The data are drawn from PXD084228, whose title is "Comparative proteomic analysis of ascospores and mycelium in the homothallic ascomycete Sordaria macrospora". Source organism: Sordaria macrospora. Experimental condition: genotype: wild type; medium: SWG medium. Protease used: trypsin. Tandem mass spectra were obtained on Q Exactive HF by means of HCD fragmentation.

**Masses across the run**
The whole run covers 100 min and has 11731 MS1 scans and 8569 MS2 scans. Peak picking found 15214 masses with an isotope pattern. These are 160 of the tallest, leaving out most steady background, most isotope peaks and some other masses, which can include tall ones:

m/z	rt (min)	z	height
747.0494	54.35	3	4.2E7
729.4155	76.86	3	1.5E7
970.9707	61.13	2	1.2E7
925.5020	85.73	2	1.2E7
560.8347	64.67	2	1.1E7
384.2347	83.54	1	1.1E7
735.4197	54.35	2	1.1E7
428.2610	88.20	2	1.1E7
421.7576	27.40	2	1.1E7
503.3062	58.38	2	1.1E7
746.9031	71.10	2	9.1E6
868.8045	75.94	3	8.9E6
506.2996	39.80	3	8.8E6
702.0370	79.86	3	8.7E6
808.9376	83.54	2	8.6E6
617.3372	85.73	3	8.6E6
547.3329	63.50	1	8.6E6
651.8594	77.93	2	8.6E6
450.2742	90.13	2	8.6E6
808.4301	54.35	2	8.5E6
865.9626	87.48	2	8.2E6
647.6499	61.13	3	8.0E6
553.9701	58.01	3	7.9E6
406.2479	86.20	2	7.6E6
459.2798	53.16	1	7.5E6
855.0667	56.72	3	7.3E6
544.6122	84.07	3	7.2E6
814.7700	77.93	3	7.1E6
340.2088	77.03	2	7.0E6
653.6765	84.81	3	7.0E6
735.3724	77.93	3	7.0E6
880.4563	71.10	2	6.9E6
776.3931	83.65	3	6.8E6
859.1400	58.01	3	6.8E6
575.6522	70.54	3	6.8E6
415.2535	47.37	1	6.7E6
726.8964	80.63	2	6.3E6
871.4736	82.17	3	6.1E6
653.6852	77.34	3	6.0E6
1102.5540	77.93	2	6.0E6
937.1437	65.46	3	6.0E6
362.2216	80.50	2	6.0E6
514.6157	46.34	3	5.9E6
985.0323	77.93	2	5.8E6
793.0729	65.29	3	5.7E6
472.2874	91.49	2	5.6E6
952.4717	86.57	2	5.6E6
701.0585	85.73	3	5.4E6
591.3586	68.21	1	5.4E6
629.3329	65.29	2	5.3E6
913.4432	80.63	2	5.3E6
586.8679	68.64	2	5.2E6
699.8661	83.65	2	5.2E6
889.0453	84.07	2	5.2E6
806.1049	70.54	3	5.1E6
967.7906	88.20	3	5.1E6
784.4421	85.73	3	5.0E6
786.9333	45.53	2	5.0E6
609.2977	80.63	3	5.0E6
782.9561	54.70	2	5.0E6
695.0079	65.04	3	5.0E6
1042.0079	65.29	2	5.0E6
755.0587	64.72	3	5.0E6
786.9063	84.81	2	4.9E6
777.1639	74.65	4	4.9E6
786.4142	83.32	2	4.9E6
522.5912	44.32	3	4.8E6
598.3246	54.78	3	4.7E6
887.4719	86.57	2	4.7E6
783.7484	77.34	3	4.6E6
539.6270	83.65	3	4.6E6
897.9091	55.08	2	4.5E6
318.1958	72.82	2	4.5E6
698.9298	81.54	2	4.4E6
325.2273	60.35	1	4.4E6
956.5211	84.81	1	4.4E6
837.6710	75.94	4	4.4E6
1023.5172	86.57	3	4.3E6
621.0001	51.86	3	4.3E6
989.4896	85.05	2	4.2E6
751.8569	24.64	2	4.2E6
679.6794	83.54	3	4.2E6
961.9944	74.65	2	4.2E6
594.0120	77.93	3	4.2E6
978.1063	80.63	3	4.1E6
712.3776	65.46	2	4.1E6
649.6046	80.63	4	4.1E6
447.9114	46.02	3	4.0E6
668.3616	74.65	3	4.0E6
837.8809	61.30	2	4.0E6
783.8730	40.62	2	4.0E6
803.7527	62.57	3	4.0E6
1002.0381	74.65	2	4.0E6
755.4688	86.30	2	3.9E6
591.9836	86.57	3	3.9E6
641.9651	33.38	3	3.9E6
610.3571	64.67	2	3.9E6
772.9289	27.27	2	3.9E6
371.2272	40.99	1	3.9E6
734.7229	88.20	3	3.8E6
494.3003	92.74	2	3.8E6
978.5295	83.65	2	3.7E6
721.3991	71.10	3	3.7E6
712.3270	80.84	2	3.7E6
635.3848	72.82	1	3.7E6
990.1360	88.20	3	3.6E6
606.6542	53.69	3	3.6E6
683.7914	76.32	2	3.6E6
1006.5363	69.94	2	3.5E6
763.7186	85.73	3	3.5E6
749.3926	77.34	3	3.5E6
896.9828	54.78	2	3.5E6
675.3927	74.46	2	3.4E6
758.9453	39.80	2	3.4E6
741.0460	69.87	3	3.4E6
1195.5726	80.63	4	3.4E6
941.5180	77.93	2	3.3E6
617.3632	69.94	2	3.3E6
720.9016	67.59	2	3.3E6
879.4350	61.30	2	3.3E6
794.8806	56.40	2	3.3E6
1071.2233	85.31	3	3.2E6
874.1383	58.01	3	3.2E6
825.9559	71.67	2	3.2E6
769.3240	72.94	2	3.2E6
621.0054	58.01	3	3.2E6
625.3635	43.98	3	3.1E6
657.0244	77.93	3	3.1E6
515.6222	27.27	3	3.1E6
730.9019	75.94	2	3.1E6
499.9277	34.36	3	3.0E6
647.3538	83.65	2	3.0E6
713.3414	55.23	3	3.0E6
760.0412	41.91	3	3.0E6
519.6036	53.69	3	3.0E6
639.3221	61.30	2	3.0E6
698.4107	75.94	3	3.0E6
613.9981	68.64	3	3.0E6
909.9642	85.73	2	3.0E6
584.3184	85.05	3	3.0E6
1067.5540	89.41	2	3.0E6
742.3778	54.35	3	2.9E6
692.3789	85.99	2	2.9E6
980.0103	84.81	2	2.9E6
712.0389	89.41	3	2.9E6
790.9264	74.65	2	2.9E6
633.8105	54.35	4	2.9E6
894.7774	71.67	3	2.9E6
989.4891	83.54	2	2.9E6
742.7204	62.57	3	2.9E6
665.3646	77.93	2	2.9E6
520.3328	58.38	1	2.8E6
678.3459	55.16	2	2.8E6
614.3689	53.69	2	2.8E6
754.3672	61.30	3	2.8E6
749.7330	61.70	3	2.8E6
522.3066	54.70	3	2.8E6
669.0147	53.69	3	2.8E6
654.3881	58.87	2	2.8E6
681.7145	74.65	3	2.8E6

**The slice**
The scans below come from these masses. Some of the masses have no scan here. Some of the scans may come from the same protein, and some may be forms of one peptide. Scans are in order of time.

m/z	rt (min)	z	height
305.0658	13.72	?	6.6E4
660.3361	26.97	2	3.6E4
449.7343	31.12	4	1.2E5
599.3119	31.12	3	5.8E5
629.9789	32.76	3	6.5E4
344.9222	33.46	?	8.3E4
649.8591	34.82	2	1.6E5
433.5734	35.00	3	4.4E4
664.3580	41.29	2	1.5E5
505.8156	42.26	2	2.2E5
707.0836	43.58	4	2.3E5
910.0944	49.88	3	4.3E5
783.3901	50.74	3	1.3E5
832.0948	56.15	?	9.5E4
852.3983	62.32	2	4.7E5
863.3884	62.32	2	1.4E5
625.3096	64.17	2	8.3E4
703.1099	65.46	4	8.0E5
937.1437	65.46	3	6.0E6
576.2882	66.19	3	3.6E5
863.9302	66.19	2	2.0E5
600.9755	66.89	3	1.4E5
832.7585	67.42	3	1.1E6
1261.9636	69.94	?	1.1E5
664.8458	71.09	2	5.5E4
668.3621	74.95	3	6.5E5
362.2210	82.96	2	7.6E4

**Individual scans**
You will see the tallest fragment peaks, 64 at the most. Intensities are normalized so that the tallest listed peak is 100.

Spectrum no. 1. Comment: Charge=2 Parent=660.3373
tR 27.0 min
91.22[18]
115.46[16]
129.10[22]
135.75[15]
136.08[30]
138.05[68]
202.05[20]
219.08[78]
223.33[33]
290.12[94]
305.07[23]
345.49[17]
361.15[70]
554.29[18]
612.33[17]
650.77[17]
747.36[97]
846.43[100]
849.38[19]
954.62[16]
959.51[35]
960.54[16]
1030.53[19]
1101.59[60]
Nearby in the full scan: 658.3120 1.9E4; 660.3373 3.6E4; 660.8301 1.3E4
Fragment assignments: y7 at 747.36, y8 +V at 846.43, y9 +I at 959.51, y11 +AA at 1101.59, b2 +AM[Oxidation] at 219.08, b3 +A at 290.12, b4 +A at 361.15
Peptide call: AM[Oxidation]AAIVAETAEAR
Confidence in the match: 90%
Also possible: none

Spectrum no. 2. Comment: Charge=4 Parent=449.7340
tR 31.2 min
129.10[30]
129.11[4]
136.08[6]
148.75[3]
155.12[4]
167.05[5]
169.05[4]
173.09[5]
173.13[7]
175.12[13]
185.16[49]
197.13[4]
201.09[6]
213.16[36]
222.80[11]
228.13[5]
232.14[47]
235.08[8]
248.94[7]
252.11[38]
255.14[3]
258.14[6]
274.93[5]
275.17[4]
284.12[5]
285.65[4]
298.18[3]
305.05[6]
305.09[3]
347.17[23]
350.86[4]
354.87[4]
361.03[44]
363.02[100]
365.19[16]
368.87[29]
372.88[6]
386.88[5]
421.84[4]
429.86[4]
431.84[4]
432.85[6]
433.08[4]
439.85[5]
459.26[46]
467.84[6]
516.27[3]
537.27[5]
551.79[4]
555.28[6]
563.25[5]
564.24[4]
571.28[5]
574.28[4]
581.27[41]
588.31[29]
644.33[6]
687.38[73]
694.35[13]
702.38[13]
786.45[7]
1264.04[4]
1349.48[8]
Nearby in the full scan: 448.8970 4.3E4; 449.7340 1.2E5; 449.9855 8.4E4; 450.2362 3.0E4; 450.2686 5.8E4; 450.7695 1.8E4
Fragment assignments: y2 +QK at 275.17, y4 +PS at 459.26, y5 +D at 574.28, y6 +K at 702.38, y9 2+ +ETV at 516.27, y10 2+ +A at 551.79, b2 +NH at 252.11, b3 +L at 365.19, b5 +TD at 581.27, b6 +L at 694.35, y1-H2O at 129.10, y2-NH3 at 258.14, y3-NH3 2+ at 173.09, b2-NH3 at 235.08, b5-H2O at 563.25, b5-NH3 at 564.24
Peptide call: NHLTDLAETVKDPSQK
Confidence in the match: 99%
Also possible: none

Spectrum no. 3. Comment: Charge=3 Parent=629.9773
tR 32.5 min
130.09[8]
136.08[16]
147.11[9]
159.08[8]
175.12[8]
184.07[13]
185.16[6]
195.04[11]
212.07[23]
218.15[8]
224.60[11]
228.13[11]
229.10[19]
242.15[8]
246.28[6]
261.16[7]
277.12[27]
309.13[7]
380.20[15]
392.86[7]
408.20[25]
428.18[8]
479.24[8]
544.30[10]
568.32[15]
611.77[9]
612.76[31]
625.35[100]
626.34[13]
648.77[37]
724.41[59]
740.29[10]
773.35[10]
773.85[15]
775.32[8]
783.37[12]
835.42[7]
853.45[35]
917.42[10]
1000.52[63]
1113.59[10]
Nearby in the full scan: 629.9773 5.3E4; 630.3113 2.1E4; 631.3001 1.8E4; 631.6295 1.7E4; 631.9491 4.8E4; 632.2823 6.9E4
Fragment assignments: y1 +K at 147.11, y2 +A at 218.15, y6 at 568.32, y7 +G at 625.35, y8 +V at 724.41, y9 +E at 853.45, y10 +F at 1000.52, y11 +I at 1113.59, b2 +NN at 229.10, b8 at 775.32, y1-NH3 at 130.09, b2-NH3 at 212.07, int(TG) at 159.08, int(GAI) at 242.15, int(IF) at 261.16, int(FE) at 277.12, int(GGGH) at 309.13
Peptide call: NNTSETGAIFEVGGGHVAK
Confidence in the match: 99%
Also possible: none

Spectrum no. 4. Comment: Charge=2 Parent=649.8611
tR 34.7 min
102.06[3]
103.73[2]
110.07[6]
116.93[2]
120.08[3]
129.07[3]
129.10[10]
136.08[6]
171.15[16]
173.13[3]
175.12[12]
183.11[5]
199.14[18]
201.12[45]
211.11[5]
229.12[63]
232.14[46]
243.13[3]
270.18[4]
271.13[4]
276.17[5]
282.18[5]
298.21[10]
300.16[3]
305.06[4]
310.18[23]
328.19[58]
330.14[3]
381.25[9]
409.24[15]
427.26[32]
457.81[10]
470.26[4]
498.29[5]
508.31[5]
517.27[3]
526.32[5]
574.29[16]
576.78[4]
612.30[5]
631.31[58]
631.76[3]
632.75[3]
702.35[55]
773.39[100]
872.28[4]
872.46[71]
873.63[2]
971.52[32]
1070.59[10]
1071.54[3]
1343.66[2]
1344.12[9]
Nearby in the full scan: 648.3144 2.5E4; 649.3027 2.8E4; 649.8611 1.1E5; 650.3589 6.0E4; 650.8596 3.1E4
Fragment assignments: y1 +R at 175.12, y2 +G at 232.14, y5 +VAD at 517.27, y6 +G at 574.29, y7 +G at 631.31, y8 +A at 702.35, y9 +A at 773.39, y10 +V at 872.46, y11 +V at 971.52, y12 +V at 1070.59, b2 +EV at 229.12, b3 +V at 328.19, b4 +V at 427.26, b5 +V at 526.32, y3-NH3 at 330.14, b2-H2O at 211.11, b3-H2O at 310.18, b4-H2O at 409.24, b5-H2O at 508.31, a1 at 102.06, a2 at 201.12, int(AG) at 129.07, int(VV-CO) at 171.15, int(VV) at 199.14, int(VVA) at 270.18, int(VVV) at 298.21
Peptide call: EVVVVAAGGVADGR
Confidence in the match: 99%
Also possible: none

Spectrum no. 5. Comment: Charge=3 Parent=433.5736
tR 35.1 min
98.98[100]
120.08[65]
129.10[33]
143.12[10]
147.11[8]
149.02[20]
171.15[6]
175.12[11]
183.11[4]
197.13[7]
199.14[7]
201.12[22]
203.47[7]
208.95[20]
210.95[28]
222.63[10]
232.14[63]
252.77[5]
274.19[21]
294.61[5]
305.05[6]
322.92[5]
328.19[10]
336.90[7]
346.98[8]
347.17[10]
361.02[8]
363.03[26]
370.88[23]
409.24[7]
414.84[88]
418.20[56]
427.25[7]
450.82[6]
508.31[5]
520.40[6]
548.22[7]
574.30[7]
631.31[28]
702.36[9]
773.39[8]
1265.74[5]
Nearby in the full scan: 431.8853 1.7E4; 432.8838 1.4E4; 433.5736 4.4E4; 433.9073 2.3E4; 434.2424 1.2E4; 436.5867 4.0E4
Same neutral mass as scan 4, in a different charge state and at about the same time. The peaks in common include scan 4's b3, b4, y1, y2, y6, y7, y8 and y9.
Fragment assignments: y1 +R at 175.12, y2 +G at 232.14, y3 +D at 347.17, y4 +A at 418.20, y6 +GV at 574.30, y7 +G at 631.31, y8 +A at 702.36, y9 +A at 773.39, b3 +EVV at 328.19, b4 +V at 427.25, b4-H2O at 409.24, b5-H2O at 508.31, a2 at 201.12
Peptide call: EVVVVAAGGVADGR
Confidence in the match: 99%
Also possible: none

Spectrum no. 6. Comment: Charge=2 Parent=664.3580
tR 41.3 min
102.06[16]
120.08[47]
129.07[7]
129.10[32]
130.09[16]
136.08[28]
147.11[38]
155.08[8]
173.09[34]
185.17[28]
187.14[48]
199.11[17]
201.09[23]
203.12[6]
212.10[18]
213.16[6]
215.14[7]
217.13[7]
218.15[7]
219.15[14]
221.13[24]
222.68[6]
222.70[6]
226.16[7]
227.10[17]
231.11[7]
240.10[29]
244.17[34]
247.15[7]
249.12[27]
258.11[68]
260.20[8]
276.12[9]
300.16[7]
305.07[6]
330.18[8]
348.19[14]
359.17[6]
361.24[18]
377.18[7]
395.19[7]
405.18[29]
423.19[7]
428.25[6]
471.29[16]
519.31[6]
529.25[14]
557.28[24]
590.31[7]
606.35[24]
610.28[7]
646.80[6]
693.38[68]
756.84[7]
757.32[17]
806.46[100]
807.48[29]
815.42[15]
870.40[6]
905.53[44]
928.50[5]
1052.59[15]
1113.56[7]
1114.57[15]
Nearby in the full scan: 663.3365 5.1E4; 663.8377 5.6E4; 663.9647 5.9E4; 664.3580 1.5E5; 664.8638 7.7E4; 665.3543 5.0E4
Fragment assignments: y1 +K at 147.11, y2 +L at 260.20, y3 +T at 361.24, y5 +SA at 519.31, y6 +S at 606.35, y7 +S at 693.38, y8 +L at 806.46, y9 +V at 905.53, y10 +F at 1052.59, b3 +SST at 276.12, b4 +F at 423.19, y1-H2O at 129.10, y1-NH3 at 130.09, b3-H2O at 258.11, b4-H2O at 405.18, a4 at 395.19, int(AT-H2O) at 155.08, int(AT) at 173.09, int(VL-CO) at 185.17, int(TL-CO) at 187.14, int(VL) at 213.16, int(TL) at 215.14, int(FV-CO) at 219.15, int(TF-CO) at 221.13, int(TF-H2O) at 231.11, int(FV) at 247.15, int(TF) at 249.12, int(TFV-H2O) at 330.18, int(TFV) at 348.19, imm F at 120.08
Peptide call: SSTFVLSSSATLK
Confidence in the match: 99%
Also possible: none

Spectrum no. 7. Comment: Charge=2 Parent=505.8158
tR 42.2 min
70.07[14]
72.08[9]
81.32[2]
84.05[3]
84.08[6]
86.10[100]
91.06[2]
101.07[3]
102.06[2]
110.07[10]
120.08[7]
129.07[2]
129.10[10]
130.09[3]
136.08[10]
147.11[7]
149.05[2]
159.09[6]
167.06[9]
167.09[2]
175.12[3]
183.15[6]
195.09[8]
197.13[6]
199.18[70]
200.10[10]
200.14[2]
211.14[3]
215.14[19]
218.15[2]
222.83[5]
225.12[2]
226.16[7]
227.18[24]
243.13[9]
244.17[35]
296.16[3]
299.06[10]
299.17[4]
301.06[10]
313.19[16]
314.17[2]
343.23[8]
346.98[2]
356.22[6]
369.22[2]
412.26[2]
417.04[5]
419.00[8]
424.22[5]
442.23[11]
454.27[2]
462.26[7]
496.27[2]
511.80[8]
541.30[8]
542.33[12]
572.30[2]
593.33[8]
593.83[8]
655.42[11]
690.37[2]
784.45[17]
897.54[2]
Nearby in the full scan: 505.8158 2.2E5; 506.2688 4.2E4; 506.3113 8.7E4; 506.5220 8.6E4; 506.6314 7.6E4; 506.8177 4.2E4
Fragment assignments: y1 +K at 147.11, y2 +P at 244.17, y3 +V at 343.23, y5 +AQ at 542.33, y6 +I at 655.42, y7 +E at 784.45, y8 +L at 897.54, b2 +LL at 227.18, b3 +E at 356.22, y1-H2O at 129.10, y1-NH3 at 130.09, y2-H2O at 226.16, y4-NH3 at 454.27, a2 at 199.18, int(VP) at 197.13, int(AQ) at 200.10, int(LE-CO) at 215.14, int(LE-H2O) at 225.12, int(LE) at 243.13, int(EIA-H2O) at 296.16, int(AQV) at 299.17, int(IAQ) at 313.19, int(EIA) at 314.17, int(IAQV) at 412.26, int(EIAQ) at 442.23, imm P at 70.07, imm V at 72.08, imm E-H2O at 84.05, imm K-NH3 at 84.08, imm L/I at 86.10, imm Q at 101.07, imm E at 102.06
Peptide call: LLEIAQVPK
Confidence in the match: 99%
Also possible: none

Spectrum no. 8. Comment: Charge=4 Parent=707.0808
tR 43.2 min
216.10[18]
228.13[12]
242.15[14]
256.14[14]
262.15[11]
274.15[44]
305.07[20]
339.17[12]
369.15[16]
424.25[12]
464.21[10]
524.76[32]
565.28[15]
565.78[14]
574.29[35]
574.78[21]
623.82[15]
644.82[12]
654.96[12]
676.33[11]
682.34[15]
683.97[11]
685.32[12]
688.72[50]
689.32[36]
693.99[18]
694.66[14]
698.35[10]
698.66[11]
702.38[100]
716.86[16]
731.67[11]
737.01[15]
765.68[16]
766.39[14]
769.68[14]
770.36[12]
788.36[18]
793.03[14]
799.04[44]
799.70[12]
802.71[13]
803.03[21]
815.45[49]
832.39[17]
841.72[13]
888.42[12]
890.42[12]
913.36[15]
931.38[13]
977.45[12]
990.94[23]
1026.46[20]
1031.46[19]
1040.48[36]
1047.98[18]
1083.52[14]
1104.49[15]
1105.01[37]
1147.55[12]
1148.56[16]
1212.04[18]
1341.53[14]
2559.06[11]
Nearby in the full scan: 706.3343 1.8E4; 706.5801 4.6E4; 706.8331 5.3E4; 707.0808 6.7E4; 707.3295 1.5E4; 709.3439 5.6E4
Fragment assignments: y5 at 702.38, y6 +I at 815.45, y13 2+ at 832.39, y16 2+ +AMN[Deamidated] at 990.94, y17 3+ +L at 698.66, y18 2+ +D at 1105.01, y18 3+ at 737.01
Peptide call: GLDKAMDLAMN[Deamidated]MQC[Carbamidomethyl]SNIDISRFHR via the M+1 peak
Confidence in the match: 45%
Also possible: none

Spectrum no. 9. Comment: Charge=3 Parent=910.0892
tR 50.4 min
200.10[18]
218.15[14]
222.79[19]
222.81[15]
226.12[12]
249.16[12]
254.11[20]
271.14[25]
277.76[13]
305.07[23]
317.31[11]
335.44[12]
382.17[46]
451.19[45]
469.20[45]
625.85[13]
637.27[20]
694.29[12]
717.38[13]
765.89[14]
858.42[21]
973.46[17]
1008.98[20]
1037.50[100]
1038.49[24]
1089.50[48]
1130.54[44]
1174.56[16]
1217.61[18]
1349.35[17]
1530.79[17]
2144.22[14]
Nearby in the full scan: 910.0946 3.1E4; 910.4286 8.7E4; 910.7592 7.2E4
Fragment assignments: y2 +AK at 218.15, y7 at 717.38, y10 +DEQ at 1089.50, y11 +K at 1217.61, y14 +AEL at 1530.79, y14 2+ at 765.89, y16 2+ +GQ at 858.42, y18 2+ +TE at 973.46, y19 2+ +A at 1008.98, y20 2+ +G at 1037.50, y21 2+ +W at 1130.54, b3 +[Gln->pyro-Glu]-QAA at 254.11, b4 +Q at 382.17, b5 +S at 469.20, b5-H2O at 451.19, b6-H2O at 637.27, b7-H2O at 694.29, a3 at 226.12, int(AQ) at 200.10, int(AAQ) at 271.14
Peptide call: [Gln->pyro-Glu]-QAAQSWGATEGQAELKDEQAGEEIAK
Confidence in the match: 90%
Also possible: none

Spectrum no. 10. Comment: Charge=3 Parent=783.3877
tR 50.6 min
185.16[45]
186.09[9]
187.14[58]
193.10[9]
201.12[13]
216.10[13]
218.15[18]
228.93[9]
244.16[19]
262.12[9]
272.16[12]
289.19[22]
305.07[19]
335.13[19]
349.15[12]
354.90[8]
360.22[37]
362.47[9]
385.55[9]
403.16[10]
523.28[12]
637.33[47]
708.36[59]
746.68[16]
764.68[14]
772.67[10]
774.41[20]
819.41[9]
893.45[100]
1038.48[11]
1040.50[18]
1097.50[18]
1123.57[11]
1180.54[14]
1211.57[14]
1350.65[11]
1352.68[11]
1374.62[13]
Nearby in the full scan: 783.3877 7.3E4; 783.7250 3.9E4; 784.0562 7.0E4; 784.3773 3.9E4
Fragment assignments: y2 +AK at 218.15, y3 +A at 289.19, y4 +A at 360.22, y5 +Y at 523.28, y6 +N at 637.33, y7 +A at 708.36, y9 +GQ at 893.45, y10 +F at 1040.50, y12 +GN at 1211.57, y13 +Y at 1374.62, y2-NH3 at 201.12, y3-NH3 at 272.16, y8-NH3 at 819.41, a2 at 185.16, int(GQ) at 186.09, int(NT) at 216.10, int(NF) at 262.12, int(YGN) at 335.13
Peptide call: VLNTTSTSGIYGNFGQANYAAAK
Confidence in the match: 90%
Also possible: none

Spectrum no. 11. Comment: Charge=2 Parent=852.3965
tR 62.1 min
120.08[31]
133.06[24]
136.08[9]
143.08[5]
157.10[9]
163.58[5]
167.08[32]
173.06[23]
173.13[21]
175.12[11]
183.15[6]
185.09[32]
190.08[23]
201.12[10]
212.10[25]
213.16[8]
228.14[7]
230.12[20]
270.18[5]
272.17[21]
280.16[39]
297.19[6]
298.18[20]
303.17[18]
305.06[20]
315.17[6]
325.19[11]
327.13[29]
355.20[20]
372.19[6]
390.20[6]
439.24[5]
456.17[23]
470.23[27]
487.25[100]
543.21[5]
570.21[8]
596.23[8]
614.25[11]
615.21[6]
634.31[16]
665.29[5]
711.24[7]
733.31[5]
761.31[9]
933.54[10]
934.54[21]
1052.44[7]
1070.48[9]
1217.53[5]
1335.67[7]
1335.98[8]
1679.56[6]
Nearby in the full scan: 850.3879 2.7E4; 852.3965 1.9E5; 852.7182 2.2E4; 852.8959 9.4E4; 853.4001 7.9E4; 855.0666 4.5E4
Fragment assignments: y1 +N at 133.06, y2 +G at 190.08, y3 +L at 303.17, y4 +S at 390.20, y5 +P at 487.25, y6 +F at 634.31, b2 +AA at 143.08, b3 +S at 230.12, b11 at 1070.48, b12 +F at 1217.53, y2-NH3 at 173.06, y4-H2O at 372.19, y5-NH3 at 470.23, b3-H2O at 212.10, b4-H2O at 325.19, int(PS-CO) at 157.10, int(PS-H2O) at 167.08, int(SI-CO) at 173.13, int(PS) at 185.09, int(SI) at 201.12, int(IN) at 228.14, int(PSL-H2O) at 280.16, int(PSL) at 298.18, int(SIN) at 315.17, int(PND) at 327.13, int(PSLG) at 355.20, int(PNDE) at 456.17, int(PNDESA) at 614.25, imm F at 120.08
Peptide call: AASINPNDESAFPSLGN
Confidence in the match: 99%
Also possible: none

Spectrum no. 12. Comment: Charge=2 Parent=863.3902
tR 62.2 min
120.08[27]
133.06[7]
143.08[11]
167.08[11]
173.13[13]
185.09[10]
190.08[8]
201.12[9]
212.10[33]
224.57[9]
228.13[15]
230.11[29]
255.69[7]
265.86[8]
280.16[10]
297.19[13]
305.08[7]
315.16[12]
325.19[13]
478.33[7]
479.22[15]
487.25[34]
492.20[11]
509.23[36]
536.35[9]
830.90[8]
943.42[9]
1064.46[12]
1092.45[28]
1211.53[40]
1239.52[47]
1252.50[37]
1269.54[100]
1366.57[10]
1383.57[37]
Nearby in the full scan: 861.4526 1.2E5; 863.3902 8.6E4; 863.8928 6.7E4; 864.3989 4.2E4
Compared with scan 11, this peptide measures about 21.99 Da heavier. Recurring here: that scan's b2, b3, y1, y2 and y5. Moved by the same mass: scan 11's b11 to 1092.45, b12 to 1239.52.
Fragment assignments: y1 +N at 133.06, y2 +G at 190.08, y5 +PSL at 487.25, y9 at 943.42, y12 +PND at 1269.54, y13 +N at 1383.57, b2 +AA at 143.08, b3 +S at 230.11, b11 at 1092.45, b12 +F at 1239.52, y12-NH3 at 1252.50, y13-NH3 at 1366.57, b3-H2O at 212.10, b4-H2O at 325.19, a11 at 1064.46, a12 at 1211.53, int(PS-H2O) at 167.08, int(SI-CO) at 173.13, int(PS) at 185.09, int(SI) at 201.12, int(IN) at 228.13, imm F at 120.08
Peptide call: AASINPNDESAFPSLGN with a sodium ion in place of a proton (+21.982 Da); the site is not settled
Confidence in the match: 90%
Also possible: none

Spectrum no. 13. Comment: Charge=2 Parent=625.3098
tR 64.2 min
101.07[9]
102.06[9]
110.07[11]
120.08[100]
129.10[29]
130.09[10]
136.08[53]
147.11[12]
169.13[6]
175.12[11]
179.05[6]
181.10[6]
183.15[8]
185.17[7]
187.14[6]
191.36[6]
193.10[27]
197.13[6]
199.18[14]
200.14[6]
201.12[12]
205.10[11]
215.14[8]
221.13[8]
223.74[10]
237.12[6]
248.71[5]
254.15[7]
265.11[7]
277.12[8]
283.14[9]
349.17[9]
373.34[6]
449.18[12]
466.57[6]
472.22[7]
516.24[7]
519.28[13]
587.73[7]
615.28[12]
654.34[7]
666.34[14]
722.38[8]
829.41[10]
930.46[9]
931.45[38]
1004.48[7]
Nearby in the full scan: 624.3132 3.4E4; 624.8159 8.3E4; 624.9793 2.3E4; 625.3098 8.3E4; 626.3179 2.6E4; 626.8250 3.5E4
Fragment assignments: no assignments
Peptide call: unidentified

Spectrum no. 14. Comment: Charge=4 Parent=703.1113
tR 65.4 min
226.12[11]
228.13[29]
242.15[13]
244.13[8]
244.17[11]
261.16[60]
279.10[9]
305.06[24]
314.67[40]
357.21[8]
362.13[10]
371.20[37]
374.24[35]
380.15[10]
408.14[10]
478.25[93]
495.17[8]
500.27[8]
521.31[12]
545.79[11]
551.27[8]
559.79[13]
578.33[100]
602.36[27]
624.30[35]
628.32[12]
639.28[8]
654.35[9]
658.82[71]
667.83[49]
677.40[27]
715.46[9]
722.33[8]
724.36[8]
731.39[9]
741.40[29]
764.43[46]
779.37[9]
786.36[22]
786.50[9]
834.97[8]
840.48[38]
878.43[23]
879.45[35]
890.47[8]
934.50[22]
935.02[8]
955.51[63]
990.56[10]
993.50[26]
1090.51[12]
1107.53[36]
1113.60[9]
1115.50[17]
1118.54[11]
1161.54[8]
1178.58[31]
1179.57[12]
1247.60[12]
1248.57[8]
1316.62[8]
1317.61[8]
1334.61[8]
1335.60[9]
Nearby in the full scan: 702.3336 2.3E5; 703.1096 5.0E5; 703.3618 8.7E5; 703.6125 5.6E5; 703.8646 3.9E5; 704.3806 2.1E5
Fragment assignments: y2 +NK at 261.16, y3 +L at 374.24, y4 +F at 521.31, y5 +G at 578.33, y6 +V at 677.40, y7 +S at 764.43, y8 +D at 879.45, y9 +N at 993.50, y10 +N at 1107.53, y11 +A at 1178.58, y2-NH3 at 244.13, y3-NH3 at 357.21, y10-NH3 at 1090.51, y11-NH3 at 1161.54, int(DYE) at 408.14, int(DYES) at 495.17, int(PPAPHQ) at 628.32
Peptide call: IAPPAPHQIVDYESLANNDSVGFLNK
Confidence in the match: 90%
Also possible: none

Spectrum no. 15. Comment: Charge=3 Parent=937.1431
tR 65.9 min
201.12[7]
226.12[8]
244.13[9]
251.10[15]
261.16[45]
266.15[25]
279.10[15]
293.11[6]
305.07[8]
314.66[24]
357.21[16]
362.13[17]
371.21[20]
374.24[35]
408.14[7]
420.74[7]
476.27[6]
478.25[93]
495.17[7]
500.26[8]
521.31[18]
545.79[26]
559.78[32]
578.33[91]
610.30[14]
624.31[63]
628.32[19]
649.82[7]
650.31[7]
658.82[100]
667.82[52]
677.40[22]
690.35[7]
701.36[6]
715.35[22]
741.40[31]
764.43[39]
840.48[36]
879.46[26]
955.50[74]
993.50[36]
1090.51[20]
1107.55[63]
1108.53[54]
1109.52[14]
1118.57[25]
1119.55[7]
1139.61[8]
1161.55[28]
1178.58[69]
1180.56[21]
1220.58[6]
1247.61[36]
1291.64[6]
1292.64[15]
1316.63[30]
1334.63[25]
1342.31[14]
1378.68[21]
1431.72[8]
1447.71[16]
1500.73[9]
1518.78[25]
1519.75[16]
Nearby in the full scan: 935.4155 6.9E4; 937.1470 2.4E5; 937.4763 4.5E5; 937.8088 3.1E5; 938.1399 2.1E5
The same neutral mass as scan 14, at another charge. Recurring here: scan 14's y4, y5, y6, y7, y8, y9, y10 and y11.
Fragment assignments: y2 +NK at 261.16, y3 +L at 374.24, y4 +F at 521.31, y5 +G at 578.33, y6 +V at 677.40, y7 +S at 764.43, y8 +D at 879.46, y9 +N at 993.50, y10 +N at 1107.55, y11 +A at 1178.58, y13 +SL at 1378.68, y21 2+ at 1180.56, b11 at 1139.61, b13 +YE at 1431.72, b14 +S at 1518.78, y2-NH3 at 244.13, y3-NH3 at 357.21, y10-NH3 at 1090.51, y11-NH3 at 1161.55, b14-H2O at 1500.73, int(APP) at 266.15, int(DYE) at 408.14, int(DYES) at 495.17, int(PPAPH) at 500.26, int(PPAPHQ) at 628.32, int(PHQIVD) at 690.35
Peptide call: IAPPAPHQIVDYESLANNDSVGFLNK
Confidence in the match: 99%
Also possible: none

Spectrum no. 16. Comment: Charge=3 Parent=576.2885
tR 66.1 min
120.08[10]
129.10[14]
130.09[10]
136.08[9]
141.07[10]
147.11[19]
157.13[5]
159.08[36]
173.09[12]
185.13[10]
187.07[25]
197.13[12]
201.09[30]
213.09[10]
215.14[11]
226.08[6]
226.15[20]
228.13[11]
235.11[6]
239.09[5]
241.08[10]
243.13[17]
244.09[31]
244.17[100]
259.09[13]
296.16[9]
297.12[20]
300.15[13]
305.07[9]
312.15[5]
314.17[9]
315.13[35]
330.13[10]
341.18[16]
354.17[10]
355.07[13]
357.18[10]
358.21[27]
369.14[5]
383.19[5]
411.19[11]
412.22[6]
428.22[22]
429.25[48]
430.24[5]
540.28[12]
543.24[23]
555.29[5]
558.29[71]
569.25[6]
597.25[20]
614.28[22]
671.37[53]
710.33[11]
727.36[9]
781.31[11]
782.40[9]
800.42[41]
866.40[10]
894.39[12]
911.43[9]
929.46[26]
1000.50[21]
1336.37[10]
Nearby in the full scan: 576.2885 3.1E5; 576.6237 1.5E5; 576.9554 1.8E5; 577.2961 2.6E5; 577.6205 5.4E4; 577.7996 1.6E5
Fragment assignments: y1 +K at 147.11, y2 +P at 244.17, y3 +N at 358.21, y4 +A at 429.25, y5 +E at 558.29, y6 +L at 671.37, y7 +E at 800.42, y8 +E at 929.46, y9 +A at 1000.50, b2 +DA at 187.07, b3 +L at 300.15, b5 +NE at 543.24, b6 +A at 614.28, b7 +L at 727.36, y1-H2O at 129.10, y1-NH3 at 130.09, y2-H2O at 226.15, y3-NH3 at 341.18, y4-NH3 at 412.22, y5-H2O at 540.28, y7-H2O at 782.40, b6-NH3 at 597.25, b7-NH3 at 710.33, a2 at 159.08, int(AL-CO) at 157.13, int(EA-CO) at 173.09, int(AL) at 185.13, int(EA) at 201.09, int(EL-CO) at 215.14, int(NE-H2O) at 226.08, int(LN) at 228.13, int(EE-H2O) at 241.08, int(EL) at 243.13, int(NE) at 244.09, int(EE) at 259.09, int(EAL-H2O) at 296.16, int(NEA-H2O) at 297.12, int(EAL) at 314.17, int(NEA) at 315.13, int(AEE) at 330.13, int(LNE) at 357.18, int(ALNE) at 428.22
Peptide call: DALNEALAEELEANPK
Confidence in the match: 99%
Also possible: none

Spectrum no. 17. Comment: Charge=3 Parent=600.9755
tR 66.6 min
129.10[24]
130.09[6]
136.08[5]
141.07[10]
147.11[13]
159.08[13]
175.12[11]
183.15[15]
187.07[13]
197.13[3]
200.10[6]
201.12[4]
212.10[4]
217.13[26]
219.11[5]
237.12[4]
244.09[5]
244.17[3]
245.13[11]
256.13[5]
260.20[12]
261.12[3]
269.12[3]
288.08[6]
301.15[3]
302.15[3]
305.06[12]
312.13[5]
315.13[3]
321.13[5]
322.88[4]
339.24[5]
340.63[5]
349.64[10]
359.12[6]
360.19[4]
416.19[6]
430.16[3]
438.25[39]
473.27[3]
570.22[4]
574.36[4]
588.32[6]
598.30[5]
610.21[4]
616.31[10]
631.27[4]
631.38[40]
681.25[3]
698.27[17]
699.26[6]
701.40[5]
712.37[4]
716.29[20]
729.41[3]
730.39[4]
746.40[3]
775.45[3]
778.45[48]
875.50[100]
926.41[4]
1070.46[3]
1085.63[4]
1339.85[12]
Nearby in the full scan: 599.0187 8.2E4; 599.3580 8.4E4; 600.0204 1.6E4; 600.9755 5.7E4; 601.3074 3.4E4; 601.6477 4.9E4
Fragment assignments: y1 +K at 147.11, y2 +L at 260.20, y5 +NSL at 574.36, y6 +G at 631.38, y7 +F at 778.45, y8 +P at 875.50, y8 2+ at 438.25, y10 +PL at 1085.63, b2 +AD at 187.07, b3 +G at 244.09, b4 +D at 359.12, b5 +A at 430.16, b8 +QTG at 716.29, y1-H2O at 129.10, y1-NH3 at 130.09, b8-H2O at 698.27, b8-NH3 at 699.26, a2 at 159.08, int(AQ) at 200.10, int(SL) at 201.12, int(PF-CO) at 217.13, int(PF) at 245.13, int(TGP) at 256.13, int(DGD) at 288.08, int(AQT) at 301.15, int(PFG) at 302.15, int(DAQ) at 315.13, int(PFGN) at 416.19, int(PFGNSL) at 616.31
Peptide call: ADGDAQTGPLPFGNSLLK
Confidence in the match: 99%
Also possible: none

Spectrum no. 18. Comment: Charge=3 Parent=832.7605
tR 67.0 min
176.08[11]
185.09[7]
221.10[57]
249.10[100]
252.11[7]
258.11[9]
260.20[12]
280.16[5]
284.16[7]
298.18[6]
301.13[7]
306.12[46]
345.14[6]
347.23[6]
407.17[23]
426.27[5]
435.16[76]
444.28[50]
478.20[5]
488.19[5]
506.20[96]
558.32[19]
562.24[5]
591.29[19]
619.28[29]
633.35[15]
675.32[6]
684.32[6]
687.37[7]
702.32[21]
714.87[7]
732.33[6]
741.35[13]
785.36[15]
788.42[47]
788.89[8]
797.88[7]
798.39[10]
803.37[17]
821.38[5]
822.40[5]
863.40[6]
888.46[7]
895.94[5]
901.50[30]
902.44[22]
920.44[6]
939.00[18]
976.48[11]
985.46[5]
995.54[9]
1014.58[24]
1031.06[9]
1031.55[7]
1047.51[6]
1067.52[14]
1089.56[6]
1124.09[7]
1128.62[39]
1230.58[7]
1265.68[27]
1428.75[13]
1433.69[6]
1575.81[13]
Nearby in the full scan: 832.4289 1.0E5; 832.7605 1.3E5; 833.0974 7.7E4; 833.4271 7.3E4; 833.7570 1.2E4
Fragment assignments: y7 at 888.46, b2 +EQ at 258.11, b6-H2O at 702.32
Peptide call: EQITTM[Oxidation]EVAVARVYNWDVVQK via the M+1 peak
Confidence in the match: 30%
Also possible: DLVVQYEVKLQNGLEC[Carbamidomethyl]GGAYLK [15%]

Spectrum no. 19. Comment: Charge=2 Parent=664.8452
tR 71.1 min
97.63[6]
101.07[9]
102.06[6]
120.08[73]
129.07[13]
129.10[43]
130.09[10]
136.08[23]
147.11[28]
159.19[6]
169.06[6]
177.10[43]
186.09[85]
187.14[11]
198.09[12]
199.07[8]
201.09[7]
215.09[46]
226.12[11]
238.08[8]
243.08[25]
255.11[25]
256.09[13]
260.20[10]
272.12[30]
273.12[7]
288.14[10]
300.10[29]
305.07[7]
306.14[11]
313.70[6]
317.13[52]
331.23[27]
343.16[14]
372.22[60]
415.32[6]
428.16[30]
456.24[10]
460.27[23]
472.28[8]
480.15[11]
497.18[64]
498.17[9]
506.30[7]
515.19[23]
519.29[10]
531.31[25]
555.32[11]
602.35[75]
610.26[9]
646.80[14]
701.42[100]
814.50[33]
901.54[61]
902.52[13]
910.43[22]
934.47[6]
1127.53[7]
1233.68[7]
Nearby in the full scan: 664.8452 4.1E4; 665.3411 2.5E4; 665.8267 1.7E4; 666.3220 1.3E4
Fragment assignments: y1 +K at 147.11, y2 +L at 260.20, y3 +A at 331.23, y4 +E at 460.27, y5 +A at 531.31, y6 +A at 602.35, y7 +V at 701.42, y8 +I at 814.50, y9 +S at 901.54, b2 +C[Pyro-carbamidomethyl]V at 243.08, b3 +G at 300.10, b4 +Q at 428.16, b5 +S at 515.19, y1-H2O at 129.10, y1-NH3 at 130.09, y10-H2O 2+ at 506.30, b5-H2O at 497.18, b5-NH3 at 498.17, b6-H2O at 610.26, a2 at 215.09, int(GQ) at 186.09, int(AE) at 201.09, int(GQS-H2O) at 255.11, int(AAE) at 272.12, int(GQS) at 273.12, int(AAEA) at 343.16, imm Q at 101.07, imm E at 102.06
Peptide call: C[Pyro-carbamidomethyl]VGQSIVAAEALK
Confidence in the match: 75%
Also possible: none

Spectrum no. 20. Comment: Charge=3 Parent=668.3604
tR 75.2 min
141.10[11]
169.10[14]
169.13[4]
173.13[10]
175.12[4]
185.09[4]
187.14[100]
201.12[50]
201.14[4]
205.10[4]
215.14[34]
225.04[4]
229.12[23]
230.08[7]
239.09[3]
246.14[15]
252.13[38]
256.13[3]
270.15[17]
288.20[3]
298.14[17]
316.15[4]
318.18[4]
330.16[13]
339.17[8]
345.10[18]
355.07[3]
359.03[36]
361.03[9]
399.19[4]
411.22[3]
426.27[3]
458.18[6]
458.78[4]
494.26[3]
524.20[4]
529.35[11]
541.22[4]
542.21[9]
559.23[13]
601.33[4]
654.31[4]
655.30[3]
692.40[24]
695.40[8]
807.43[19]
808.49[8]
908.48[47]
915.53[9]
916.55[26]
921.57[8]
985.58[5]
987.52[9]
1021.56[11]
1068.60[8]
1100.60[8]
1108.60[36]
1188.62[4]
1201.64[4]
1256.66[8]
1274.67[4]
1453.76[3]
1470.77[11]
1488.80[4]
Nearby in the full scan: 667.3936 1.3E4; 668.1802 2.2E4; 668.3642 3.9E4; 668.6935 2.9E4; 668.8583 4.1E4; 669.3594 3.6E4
Fragment assignments: no assignments
Peptide call: unassigned

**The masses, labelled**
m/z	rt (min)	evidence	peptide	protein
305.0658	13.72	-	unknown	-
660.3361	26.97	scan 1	AM[Oxidation]AAIVAETAEAR	Glutamate synthase [NADH] (A0A8S8ZNE8)
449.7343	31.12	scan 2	NHLTDLAETVKDPSQK	UTP--glucose-1-phosphate uridylyltransferase (A0A8S8ZWD4)
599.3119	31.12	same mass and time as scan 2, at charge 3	NHLTDLAETVKDPSQK	UTP--glucose-1-phosphate uridylyltransferase (A0A8S8ZWD4)
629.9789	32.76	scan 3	NNTSETGAIFEVGGGHVAK	Peroxisomal hydratase-dehydrogenase-epimerase (A0A8S8ZHD1)
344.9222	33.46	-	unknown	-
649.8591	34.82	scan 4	EVVVVAAGGVADGR	Nitronate monooxygenase domain-containing protein (A0A8S8ZWE9)
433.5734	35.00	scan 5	EVVVVAAGGVADGR	Nitronate monooxygenase domain-containing protein (A0A8S8ZWE9)
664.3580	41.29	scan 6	SSTFVLSSSATLK	FAD/NAD(P)-binding domain-containing protein (A0A8S8ZW16)
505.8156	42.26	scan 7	LLEIAQVPK	UTP--glucose-1-phosphate uridylyltransferase (A0A8S8ZWD4)
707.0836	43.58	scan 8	GLDKAMDLAMN[Deamidated]MQC[Carbamidomethyl]SNIDISRFHR via the M+1 peak (only a guess)	K Homology domain-containing protein (A0A8S9A2Y0), if the peptide is right
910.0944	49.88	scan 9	[Gln->pyro-Glu]-QAAQSWGATEGQAELKDEQAGEEIAK	Hyaluronan/mRNA-binding protein domain-containing protein (A0A8S8ZNC7)
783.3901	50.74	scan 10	VLNTTSTSGIYGNFGQANYAAAK	Peroxisomal hydratase-dehydrogenase-epimerase (A0A8S8ZHD1)
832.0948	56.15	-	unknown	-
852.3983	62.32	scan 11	AASINPNDESAFPSLGN	Hyaluronan/mRNA-binding protein domain-containing protein (A0A8S8ZNC7)
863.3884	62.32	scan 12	AASINPNDESAFPSLGN + a sodium ion in place of a proton (+21.982 Da) (site open)	Hyaluronan/mRNA-binding protein domain-containing protein (A0A8S8ZNC7)
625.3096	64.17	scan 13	unknown	-
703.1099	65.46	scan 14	IAPPAPHQIVDYESLANNDSVGFLNK	UTP--glucose-1-phosphate uridylyltransferase (A0A8S8ZWD4)
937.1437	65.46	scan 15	IAPPAPHQIVDYESLANNDSVGFLNK	UTP--glucose-1-phosphate uridylyltransferase (A0A8S8ZWD4)
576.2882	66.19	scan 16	DALNEALAEELEANPK	Pyruvate dehydrogenase E1 component subunit beta (A0A8S8ZN94)
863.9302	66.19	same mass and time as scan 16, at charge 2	DALNEALAEELEANPK	Pyruvate dehydrogenase E1 component subunit beta (A0A8S8ZN94)
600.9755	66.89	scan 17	ADGDAQTGPLPFGNSLLK	Aminotransferase class V domain-containing protein (A0A8S8ZNT8)
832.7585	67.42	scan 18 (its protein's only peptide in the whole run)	EQITTM[Oxidation]EVAVARVYNWDVVQK via the M+1 peak (only a guess)	Prefoldin subunit 3 (A0A8S9A2M7), if the peptide is right (rests on one peptide)
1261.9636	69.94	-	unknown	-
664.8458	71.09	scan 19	C[Pyro-carbamidomethyl]VGQSIVAAEALK (uncertain)	Pyruvate dehydrogenase E1 component subunit beta (A0A8S8ZN94), if the peptide is right
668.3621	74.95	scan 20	unknown	-
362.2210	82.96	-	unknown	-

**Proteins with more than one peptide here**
- Scans 2, 7, 14 and 15: 3 peptides of UTP--glucose-1-phosphate uridylyltransferase (SMACR_04810, A0A8S8ZWD4). These scans cover residues 51-66, 98-123 and 313-321 of its 497 residues.
- Scans 3 and 10: 2 peptides of Peroxisomal hydratase-dehydrogenase-epimerase (SMACR_09269, A0A8S8ZHD1). These scans cover residues 229-247 and 440-462 of its 894 residues.
- Scans 9, 11 and 12: 2 peptides of Hyaluronan/mRNA-binding protein domain-containing protein (SMACR_05296, A0A8S8ZNC7). These scans cover residues 126-151 and 304-320 of its 320 residues.